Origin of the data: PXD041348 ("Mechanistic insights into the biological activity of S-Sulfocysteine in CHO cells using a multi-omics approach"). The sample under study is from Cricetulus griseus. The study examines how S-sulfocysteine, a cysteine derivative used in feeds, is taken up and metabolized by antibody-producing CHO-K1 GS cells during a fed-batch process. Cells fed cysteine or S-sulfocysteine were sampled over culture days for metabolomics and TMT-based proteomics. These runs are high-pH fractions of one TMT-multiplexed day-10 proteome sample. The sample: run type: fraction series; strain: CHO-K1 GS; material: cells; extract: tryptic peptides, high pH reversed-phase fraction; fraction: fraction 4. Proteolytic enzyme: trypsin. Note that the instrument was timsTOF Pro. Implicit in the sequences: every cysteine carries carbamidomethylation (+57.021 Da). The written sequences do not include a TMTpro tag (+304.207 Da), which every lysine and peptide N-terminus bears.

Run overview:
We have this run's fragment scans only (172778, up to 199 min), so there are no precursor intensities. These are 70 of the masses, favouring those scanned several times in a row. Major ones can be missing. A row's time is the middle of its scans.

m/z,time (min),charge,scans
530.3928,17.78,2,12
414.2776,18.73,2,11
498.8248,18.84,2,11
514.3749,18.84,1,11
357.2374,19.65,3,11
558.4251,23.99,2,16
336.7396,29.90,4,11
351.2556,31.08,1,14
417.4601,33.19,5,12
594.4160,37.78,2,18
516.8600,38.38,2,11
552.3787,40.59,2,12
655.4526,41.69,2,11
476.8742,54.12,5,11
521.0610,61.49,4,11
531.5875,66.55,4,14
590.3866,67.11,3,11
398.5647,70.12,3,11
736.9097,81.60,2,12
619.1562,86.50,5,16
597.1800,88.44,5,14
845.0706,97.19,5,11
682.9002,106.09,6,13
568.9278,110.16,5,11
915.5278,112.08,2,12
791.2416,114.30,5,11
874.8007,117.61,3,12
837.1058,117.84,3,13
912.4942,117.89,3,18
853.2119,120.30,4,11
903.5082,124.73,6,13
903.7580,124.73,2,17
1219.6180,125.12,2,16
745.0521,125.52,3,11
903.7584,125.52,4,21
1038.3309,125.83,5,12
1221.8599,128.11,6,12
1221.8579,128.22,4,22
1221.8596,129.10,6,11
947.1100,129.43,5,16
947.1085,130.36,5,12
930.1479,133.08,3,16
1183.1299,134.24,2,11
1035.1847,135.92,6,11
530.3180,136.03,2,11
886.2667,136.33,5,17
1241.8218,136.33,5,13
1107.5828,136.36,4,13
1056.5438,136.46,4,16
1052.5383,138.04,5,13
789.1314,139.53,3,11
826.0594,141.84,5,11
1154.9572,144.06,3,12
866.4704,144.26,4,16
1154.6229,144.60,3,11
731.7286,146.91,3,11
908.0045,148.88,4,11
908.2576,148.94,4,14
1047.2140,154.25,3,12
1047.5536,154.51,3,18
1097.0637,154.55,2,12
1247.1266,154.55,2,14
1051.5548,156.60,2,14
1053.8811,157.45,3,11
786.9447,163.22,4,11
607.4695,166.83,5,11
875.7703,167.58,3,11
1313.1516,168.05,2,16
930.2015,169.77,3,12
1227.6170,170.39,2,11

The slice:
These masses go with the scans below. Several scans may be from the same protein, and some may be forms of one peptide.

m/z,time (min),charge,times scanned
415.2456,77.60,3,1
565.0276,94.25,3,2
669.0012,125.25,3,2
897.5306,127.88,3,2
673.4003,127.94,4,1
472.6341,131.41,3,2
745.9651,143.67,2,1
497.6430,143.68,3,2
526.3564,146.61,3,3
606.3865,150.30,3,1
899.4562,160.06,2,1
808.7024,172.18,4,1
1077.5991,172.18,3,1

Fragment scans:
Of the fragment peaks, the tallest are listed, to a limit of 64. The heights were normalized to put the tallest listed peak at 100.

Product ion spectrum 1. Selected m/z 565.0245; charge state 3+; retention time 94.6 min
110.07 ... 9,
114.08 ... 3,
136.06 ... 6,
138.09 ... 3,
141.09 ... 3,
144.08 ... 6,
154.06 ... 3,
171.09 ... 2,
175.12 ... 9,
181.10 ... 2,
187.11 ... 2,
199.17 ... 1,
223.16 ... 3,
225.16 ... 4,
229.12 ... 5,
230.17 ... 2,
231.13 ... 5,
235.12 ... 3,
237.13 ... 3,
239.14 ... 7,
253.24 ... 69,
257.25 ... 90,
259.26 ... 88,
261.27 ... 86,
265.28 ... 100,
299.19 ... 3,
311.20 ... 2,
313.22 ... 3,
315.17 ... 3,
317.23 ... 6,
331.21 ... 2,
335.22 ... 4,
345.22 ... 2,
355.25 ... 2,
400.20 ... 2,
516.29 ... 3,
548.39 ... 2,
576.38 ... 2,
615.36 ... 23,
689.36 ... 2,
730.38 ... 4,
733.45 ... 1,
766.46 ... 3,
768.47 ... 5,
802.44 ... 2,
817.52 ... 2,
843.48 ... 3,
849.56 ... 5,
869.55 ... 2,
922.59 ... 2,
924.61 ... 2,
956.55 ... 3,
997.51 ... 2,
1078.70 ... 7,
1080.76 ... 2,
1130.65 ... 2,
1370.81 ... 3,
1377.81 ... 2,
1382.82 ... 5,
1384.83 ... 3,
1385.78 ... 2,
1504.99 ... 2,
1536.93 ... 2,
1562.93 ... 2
Peak labels: y1 = 175.12 | y3-NH3 = 400.20 | y4 = 516.29 | y5 = 615.36 | y6 = 730.38 | y8 = 956.55 | b4 = 1078.70
Call: KLLDVVNQR
Est. probability: 90%
Alternative assignments: n/a

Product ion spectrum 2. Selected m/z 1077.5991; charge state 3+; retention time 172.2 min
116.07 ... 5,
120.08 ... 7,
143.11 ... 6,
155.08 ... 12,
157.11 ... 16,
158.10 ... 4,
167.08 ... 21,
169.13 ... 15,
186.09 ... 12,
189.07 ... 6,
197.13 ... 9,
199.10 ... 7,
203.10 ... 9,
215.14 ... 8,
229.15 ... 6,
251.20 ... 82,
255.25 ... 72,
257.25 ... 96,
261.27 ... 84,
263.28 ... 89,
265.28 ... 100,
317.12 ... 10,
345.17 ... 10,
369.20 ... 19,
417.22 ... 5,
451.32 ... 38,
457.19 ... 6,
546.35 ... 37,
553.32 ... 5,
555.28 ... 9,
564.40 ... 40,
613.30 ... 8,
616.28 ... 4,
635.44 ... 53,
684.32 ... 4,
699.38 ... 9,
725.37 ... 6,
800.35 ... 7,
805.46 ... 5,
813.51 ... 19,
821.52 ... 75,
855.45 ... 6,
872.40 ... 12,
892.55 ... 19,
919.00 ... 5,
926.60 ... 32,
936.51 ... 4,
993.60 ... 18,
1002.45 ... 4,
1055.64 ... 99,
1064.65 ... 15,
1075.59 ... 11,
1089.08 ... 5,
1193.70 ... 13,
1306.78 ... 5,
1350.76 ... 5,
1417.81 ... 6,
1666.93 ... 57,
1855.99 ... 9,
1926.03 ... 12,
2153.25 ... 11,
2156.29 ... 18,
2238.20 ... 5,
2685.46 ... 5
Peak labels: y1 = 451.32 | b2 = 546.35 | y2 = 564.40 | y3 = 635.44 | b5 = 813.51 | y4 = 821.52 | y5 = 892.55 | b6 = 926.60 | y6 = 993.60 | b7 = 1055.64 | y7 = 1064.65 | y8 = 1193.70 | y9 = 1306.78 | b10-H2O = 1350.76 | y11-NH3 = 1417.81 | b19 = 2238.20 | y23 = 2685.46
Call: LQPGLLEPSELQ[Ammonia-loss]GM[Oxidation]GALEATAWALK
Est. probability: 30%
Alternative assignments: n/a

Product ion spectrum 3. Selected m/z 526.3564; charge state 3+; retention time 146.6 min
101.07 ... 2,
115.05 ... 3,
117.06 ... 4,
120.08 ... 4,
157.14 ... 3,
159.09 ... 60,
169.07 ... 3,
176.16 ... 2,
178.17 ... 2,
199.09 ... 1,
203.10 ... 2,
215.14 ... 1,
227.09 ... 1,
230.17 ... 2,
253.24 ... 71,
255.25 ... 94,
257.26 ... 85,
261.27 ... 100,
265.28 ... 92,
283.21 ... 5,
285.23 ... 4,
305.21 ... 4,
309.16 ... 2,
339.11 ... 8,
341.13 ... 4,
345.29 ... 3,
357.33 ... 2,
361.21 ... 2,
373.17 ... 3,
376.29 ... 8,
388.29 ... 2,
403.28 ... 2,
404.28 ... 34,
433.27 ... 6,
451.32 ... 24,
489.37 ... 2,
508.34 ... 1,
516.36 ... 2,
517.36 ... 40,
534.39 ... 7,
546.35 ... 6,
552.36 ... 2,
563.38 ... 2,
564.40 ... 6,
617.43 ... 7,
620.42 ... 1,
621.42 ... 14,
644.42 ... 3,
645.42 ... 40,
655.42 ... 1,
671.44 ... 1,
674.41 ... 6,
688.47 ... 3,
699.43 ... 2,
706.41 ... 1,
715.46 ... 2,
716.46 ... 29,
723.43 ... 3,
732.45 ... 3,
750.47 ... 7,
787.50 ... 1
Peak labels: Imm-Q = 101.07 | intact tag = 305.21 | b1 = 433.27 | y1 = 451.32 | y6++ = 516.36 | b2 = 546.35 | y2 = 564.40 | b3 = 674.41 | b4 = 787.50
Call: QLQLLLLK
Est. probability: 55%
Alternative assignments: QLQLILLK (prob. 30%)
I/L variants: identical fragment masses.
Further peaks fit a co-eluting peptide: VLQALEGLK (3+, m/z 527.00): b2 = 517.36 | y3 = 621.42 | b3 = 645.42 | b4 = 716.46 | y4 = 750.47

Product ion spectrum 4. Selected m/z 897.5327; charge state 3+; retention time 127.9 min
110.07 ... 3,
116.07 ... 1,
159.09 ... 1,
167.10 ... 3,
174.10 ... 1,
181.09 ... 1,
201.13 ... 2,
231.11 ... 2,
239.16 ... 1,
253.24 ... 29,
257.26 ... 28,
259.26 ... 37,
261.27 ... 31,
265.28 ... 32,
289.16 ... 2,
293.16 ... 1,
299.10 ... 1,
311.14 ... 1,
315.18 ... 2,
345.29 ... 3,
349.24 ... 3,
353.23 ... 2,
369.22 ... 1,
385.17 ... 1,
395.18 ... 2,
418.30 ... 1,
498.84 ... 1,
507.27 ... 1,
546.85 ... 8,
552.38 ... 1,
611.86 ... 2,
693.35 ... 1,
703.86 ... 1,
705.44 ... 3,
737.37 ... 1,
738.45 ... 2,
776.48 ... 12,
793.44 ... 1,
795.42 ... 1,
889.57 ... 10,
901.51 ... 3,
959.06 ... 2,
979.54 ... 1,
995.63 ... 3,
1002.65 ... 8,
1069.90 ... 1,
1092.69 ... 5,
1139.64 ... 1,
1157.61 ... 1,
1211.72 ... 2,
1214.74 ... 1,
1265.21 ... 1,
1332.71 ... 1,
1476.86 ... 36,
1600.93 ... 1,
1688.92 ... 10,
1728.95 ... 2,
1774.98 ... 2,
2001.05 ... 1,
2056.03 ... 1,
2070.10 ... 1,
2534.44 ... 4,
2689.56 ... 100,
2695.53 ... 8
Peak labels: y3 = 369.22 | internal PGTE = 385.17 | b1 = 418.30 | y7++ = 546.85 | b4 = 705.44 | b5 = 776.48 | b6 = 889.57 | y14++ = 901.51 | y6 = 995.63 | b7 = 1002.65 | y7 = 1092.69 | b9 = 1214.74 | y11 = 1476.86 | y13 = 1688.92 | b15-H2O = 1774.98
Call: LSSLAIIPDPGTEPPPKPPR
Est. probability: 90%
Alternative assignments: n/a

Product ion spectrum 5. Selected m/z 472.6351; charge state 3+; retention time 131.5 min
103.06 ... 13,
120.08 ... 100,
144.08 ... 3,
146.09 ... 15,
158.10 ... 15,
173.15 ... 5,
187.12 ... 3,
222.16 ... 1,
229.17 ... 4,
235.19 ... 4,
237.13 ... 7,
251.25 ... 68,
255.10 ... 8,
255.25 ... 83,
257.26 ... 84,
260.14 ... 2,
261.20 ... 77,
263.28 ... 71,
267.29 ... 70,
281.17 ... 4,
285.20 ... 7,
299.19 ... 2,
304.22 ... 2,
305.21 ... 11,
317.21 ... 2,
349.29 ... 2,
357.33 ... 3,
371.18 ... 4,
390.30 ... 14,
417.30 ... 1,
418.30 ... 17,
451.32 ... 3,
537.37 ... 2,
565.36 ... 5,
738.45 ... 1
Peak labels: -
Call: no peptide assigned

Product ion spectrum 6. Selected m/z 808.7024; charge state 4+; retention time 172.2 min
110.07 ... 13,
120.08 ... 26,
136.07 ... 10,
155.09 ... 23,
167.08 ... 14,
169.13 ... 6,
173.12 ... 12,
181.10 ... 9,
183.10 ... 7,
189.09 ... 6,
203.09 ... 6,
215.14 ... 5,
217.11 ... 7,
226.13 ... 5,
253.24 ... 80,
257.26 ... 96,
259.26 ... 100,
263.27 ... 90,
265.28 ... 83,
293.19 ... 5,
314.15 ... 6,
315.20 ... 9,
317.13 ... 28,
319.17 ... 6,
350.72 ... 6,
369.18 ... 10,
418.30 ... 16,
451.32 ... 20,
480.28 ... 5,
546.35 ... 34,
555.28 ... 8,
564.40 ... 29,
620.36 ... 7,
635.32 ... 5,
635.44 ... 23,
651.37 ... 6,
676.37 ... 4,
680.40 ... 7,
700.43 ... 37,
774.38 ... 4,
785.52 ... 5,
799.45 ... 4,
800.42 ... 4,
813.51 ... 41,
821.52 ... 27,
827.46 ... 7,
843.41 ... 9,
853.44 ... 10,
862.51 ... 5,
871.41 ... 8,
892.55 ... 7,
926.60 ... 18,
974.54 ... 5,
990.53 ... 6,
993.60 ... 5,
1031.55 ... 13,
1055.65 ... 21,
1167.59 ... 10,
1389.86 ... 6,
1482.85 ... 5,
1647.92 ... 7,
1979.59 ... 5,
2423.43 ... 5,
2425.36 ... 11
Peak labels: internal QGM = 317.13 | b1 = 418.30 | y1 = 451.32 | b2 = 546.35 | internal PSELQ = 555.28 | y2 = 564.40 | y3 = 635.44 | y10-H2O++ = 680.40 | b4 = 700.43 | a5 = 785.52 | b5 = 813.51 | y4 = 821.52 | y5 = 892.55 | b6 = 926.60 | y6 = 993.60 | y17-H2O++ = 1031.55 | b7 = 1055.65
Call: LQPGLLEPSELQGMGALEATAWALK
Est. probability: 99%
Alternative assignments: n/a

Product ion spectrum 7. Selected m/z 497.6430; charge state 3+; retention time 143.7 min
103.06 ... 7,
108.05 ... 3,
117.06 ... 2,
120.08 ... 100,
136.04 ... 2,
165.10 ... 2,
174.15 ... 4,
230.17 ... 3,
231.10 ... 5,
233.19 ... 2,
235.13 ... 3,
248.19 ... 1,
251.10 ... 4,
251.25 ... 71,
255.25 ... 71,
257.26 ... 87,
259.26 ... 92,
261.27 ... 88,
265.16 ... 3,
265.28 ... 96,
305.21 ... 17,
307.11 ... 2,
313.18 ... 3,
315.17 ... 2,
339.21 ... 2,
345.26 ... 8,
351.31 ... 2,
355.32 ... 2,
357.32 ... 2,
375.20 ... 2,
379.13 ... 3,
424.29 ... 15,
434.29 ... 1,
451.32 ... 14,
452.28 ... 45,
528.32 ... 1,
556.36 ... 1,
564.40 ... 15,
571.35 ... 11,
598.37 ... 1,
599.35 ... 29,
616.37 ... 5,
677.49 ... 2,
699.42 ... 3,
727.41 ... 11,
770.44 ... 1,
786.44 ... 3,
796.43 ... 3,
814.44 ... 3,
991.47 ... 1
Peak labels: Imm-F = 120.08 | intact tag = 305.21 | a1 = 424.29 | y1-NH3 = 434.29 | y1 = 451.32 | b1 = 452.28 | y2 = 564.40 | a2 = 571.35 | b2 = 599.35 | y3 = 677.49 | a3 = 699.42 | b3 = 727.41 | a4 = 786.44 | b4-H2O = 796.43 | b4 = 814.44
Call: FFQSLLK
Est. probability: 99%
Alternative assignments: n/a

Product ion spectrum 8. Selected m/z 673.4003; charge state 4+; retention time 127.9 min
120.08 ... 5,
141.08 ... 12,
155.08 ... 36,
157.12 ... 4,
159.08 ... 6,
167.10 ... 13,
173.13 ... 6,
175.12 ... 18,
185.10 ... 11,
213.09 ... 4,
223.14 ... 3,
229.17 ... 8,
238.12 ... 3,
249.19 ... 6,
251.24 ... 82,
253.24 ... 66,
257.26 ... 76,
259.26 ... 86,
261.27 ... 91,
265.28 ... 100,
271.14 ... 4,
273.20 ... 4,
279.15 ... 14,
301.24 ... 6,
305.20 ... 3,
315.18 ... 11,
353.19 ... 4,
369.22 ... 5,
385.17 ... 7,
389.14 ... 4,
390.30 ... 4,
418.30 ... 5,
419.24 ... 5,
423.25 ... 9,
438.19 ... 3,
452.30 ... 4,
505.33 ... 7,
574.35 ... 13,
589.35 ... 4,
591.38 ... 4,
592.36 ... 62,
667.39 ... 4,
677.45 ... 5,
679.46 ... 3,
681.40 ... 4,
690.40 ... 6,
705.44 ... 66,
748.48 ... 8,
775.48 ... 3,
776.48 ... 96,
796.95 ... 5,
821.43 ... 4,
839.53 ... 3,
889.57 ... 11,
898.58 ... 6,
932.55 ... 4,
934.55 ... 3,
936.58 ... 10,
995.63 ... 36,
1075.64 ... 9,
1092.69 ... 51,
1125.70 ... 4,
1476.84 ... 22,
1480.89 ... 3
The same neutral mass as scan 4, in a different charge state and at about the same time. Shared peaks include that scan's b1, b4, b5, b6, y3, y6, y7 and y11.
Peak labels: y1 = 175.12 | y3 = 369.22 | internal PGTE = 385.17 | a1 = 390.30 | b1 = 418.30 | b2 = 505.33 | b3-H2O = 574.35 | b3 = 592.36 | a4 = 677.45 | y10-H2O++ = 681.40 | y10++ = 690.40 | b4 = 705.44 | a5 = 748.48 | b5 = 776.48 | b6 = 889.57 | y5 = 898.58 | y6 = 995.63 | y7-NH3 = 1075.64 | y7 = 1092.69 | y11 = 1476.84
Call: LSSLAIIPDPGTEPPPKPPR
Est. probability: 99%
Alternative assignments: n/a

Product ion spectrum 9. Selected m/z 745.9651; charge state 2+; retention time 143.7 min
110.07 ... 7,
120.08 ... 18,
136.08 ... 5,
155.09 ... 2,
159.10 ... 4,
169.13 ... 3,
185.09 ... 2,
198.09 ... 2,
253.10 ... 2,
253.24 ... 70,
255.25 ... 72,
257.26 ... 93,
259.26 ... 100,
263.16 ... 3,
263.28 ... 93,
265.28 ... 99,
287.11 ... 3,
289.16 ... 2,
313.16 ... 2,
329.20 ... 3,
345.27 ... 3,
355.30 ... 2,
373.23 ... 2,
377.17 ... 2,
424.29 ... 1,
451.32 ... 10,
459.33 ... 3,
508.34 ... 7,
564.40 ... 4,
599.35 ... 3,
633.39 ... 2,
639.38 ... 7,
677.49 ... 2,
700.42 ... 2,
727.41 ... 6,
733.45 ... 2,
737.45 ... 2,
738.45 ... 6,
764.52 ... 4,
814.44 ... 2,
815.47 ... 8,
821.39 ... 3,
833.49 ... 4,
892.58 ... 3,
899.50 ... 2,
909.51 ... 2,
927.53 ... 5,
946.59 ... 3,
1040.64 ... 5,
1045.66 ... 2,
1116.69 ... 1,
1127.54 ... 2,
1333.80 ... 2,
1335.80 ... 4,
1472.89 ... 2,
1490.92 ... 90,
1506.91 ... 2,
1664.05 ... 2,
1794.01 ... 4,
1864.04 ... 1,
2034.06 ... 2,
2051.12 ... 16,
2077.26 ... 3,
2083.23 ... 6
Same neutral mass as scan 7, at another charge and at about the same time. Shared peaks include that scan's b2, b3, b4, y1, y2 and y3.
Peak labels: Imm-F = 120.08 | a1 = 424.29 | y1 = 451.32 | y2 = 564.40 | b2 = 599.35 | y3 = 677.49 | b3 = 727.41 | precursor-NH3++ = 737.45 | y4 = 764.52 | b4 = 814.44 | y5 = 892.58 | b5-H2O = 909.51 | b5 = 927.53 | precursor = 1490.92
Call: FFQSLLK
Est. probability: 90%
Alternative assignments: n/a
Further peaks fit a co-eluting peptide: NITLSLVANPSHLEAADPVVMGK (4+, m/z 746.92): y2 = 508.34 | y3 = 639.38 | y4 = 738.45 | b7 = 1045.66 | b8 = 1116.69 | b14 = 1794.01 | b17 = 2051.12

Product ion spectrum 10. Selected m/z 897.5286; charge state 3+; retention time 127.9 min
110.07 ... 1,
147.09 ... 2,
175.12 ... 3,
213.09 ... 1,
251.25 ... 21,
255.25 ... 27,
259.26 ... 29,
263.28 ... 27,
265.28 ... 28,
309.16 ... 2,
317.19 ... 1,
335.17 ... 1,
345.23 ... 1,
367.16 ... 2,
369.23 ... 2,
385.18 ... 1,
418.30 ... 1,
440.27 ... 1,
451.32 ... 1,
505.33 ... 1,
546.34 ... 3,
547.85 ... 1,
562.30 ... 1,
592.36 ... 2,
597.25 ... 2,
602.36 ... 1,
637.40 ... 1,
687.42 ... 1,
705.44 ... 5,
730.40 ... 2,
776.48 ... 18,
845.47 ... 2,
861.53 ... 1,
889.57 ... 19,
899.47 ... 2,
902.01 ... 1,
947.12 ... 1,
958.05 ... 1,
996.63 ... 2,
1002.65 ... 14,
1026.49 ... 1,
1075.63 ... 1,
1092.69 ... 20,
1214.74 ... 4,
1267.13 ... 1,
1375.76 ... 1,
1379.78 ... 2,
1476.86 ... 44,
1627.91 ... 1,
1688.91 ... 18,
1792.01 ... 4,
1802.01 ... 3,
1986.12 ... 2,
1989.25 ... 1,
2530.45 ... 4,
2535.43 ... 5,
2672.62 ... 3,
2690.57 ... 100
Same neutral mass as scan 8, in a different charge state and at about the same time. Shared peaks include that scan's b3, b4, b5, b6, y1, y3, y7 and y11.
Peak labels: y1 = 175.12 | internal PDPG = 367.16 | y3 = 369.23 | b1 = 418.30 | b2 = 505.33 | b3 = 592.36 | internal PDPGTE = 597.25 | y8-H2O++ = 602.36 | b4-H2O = 687.42 | b4 = 705.44 | y11-NH3++ = 730.40 | b5 = 776.48 | b6 = 889.57 | y15++ = 958.05 | b7 = 1002.65 | y7 = 1092.69 | b9 = 1214.74 | y10 = 1379.78 | y11 = 1476.86 | y13 = 1688.91 | y14 = 1802.01 | y16 = 1986.12 | precursor = 2690.57
Call: LSSLAIIPDPGTEPPPKPPR
Est. probability: 99%
Alternative assignments: n/a

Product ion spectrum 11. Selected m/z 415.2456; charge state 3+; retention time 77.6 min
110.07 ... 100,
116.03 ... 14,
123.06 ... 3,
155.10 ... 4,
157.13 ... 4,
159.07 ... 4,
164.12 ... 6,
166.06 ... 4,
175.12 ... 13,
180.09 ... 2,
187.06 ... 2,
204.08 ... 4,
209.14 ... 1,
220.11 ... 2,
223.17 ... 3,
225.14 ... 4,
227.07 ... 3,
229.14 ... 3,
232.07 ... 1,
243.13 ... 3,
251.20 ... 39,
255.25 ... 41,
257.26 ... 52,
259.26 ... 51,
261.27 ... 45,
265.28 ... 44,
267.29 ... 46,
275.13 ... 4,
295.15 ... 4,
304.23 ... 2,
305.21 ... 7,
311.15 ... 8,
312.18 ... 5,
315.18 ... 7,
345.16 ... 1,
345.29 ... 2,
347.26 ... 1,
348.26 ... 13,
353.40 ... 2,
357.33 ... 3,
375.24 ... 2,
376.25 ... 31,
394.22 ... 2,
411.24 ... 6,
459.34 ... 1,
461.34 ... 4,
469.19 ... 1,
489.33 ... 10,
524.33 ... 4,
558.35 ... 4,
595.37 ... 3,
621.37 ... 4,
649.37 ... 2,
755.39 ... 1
Peak labels: Imm-H = 110.07 | y1 = 175.12 | y2-NH3 = 295.15 | intact tag = 305.21 | y2 = 312.18 | internal LCA = 345.16 | a1 = 348.26 | b1 = 376.25 | y3-NH3 = 394.22 | y3 = 411.24 | a2 = 461.34 | b2 = 489.33 | y4 = 524.33 | y5 = 595.37 | a3 = 621.37 | b3 = 649.37 | y6 = 755.39
Call: ALCALVHR
Est. probability: 99%
Alternative assignments: n/a

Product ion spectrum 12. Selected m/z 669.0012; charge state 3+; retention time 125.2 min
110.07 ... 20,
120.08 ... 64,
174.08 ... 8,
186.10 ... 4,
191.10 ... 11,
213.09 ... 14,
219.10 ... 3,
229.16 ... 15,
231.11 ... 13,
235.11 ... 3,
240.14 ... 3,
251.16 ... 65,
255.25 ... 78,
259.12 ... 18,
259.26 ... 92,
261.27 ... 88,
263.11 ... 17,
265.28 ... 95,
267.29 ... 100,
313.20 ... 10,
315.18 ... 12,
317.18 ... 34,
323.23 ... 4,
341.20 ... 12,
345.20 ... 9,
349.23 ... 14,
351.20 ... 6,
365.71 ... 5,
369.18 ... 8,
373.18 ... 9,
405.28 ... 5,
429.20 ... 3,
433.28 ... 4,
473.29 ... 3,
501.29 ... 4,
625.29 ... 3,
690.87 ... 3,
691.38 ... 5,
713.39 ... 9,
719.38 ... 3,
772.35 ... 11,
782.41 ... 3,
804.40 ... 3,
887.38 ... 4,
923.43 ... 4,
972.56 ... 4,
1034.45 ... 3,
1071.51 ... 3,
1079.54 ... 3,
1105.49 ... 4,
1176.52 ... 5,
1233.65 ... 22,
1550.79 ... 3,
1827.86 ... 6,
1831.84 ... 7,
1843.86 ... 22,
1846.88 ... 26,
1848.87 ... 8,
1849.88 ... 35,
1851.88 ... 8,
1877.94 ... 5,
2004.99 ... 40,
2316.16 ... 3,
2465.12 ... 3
Peak labels: Imm-F = 120.08 | b2-NH3++ = 251.16 | b4++ = 365.71 | y5 = 625.29 | b10++ = 690.87 | b4-NH3 = 713.39 | y6 = 772.35 | y7 = 887.38 | y8 = 1034.45 | y9 = 1105.49 | y10 = 1176.52 | b9 = 1233.65 | b12-H2O = 1550.79 | precursor = 2004.99
Call: GRPDVAAFDFTSMMR
Est. probability: 99%
Alternative assignments: n/a

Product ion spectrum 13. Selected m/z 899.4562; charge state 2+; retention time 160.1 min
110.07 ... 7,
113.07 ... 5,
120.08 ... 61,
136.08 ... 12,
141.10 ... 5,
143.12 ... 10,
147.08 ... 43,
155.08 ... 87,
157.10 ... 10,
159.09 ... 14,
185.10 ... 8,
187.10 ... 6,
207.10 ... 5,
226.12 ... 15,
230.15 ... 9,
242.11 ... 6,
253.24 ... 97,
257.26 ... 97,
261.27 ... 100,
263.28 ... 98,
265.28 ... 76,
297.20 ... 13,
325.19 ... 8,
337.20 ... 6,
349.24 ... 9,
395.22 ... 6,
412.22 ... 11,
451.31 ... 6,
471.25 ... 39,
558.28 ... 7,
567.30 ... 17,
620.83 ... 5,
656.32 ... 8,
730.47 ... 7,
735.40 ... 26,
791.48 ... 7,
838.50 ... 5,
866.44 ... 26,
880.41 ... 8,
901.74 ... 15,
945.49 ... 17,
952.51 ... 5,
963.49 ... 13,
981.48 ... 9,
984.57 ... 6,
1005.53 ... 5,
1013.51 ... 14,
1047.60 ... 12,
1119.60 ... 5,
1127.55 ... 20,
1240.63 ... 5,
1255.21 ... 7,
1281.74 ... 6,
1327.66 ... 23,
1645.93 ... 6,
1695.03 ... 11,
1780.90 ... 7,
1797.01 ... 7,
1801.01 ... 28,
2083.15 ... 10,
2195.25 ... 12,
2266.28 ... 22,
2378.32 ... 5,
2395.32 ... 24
Peak labels: Imm-F = 120.08 | y1 = 147.08 | internal PGA = 226.12 | internal SPG = 242.11 | y5 = 471.25 | y6 = 558.28 | b2 = 567.30 | b4 = 735.40 | b5 = 866.44 | b6 = 1013.51 | b7 = 1127.55 | b8 = 1240.63 | b9 = 1327.66
Call: FDPAMFNISPGAVQ
Est. probability: 99%
Alternative assignments: n/a

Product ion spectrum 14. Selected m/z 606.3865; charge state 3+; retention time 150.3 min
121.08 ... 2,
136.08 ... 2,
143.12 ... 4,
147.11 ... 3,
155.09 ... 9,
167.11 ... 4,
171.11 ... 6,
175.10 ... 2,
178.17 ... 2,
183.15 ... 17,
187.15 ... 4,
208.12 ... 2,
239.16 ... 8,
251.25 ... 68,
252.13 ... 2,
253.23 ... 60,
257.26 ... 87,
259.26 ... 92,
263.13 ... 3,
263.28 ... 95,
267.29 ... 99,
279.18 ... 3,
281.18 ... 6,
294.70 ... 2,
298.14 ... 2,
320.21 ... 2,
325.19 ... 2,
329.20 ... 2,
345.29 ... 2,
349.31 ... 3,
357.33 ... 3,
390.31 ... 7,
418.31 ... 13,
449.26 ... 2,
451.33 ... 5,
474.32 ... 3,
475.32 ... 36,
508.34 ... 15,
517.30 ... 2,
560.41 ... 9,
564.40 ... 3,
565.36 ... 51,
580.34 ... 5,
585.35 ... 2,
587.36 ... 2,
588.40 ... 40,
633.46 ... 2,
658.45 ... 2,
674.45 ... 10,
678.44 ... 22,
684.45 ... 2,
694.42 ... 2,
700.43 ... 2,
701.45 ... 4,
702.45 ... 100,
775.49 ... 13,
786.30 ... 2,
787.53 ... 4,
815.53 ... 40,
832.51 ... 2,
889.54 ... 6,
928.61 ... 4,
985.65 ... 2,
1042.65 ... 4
Peak labels: internal LGGP = 325.19 | a1 = 390.31 | y1 = 451.33 | b2 = 475.32 | y2 = 508.34 | a3 = 560.41 | y3 = 565.36 | b3 = 588.40 | a4 = 674.45 | y4 = 678.44 | y12++ = 700.43 | b4 = 702.45 | y5 = 775.49 | a5 = 787.53 | b5 = 815.53 | y6 = 832.51 | y7 = 889.54 | b6 = 928.61 | b7 = 985.65 | b8 = 1042.65
Call: LGINLLGGPLGGK
Est. probability: 99%
Alternative assignments: n/a

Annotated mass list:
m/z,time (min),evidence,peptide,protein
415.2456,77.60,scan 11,ALCALVHR,Mical1
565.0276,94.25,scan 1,KLLDVVNQR,Mical1
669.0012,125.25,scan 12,GRPDVAAFDFTSMMR,Mical1
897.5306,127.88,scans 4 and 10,LSSLAIIPDPGTEPPPKPPR,Mical1
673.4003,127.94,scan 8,LSSLAIIPDPGTEPPPKPPR,Mical1
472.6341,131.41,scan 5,unknown,-
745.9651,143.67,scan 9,FFQSLLK,Mical1
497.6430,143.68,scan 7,FFQSLLK,Mical1
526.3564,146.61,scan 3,QLQLLLLK (I or L uncertain),Mical1
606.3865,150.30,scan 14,LGINLLGGPLGGK,Nek9
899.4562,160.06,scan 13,FDPAMFNISPGAVQ,Nudcd3
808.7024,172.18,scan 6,LQPGLLEPSELQGMGALEATAWALK,Mical1
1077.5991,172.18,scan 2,LQPGLLEPSELQ[Ammonia-loss]GM[Oxidation]GALEATAWALK (only a guess),"Mical1, if the peptide is right"

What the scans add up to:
- Scans 1, 3, 4, 6, 7, 8, 9, 10, 11 and 12: 7 peptides of [F-actin]-monooxygenase MICAL1 (Mical1, A0A9J7JDS3). These scans cover residues 159-166, 269-275, 357-371, 541-573, 802-821 and 1023-1031 of its 1054 residues. Scan 2 may belong here too.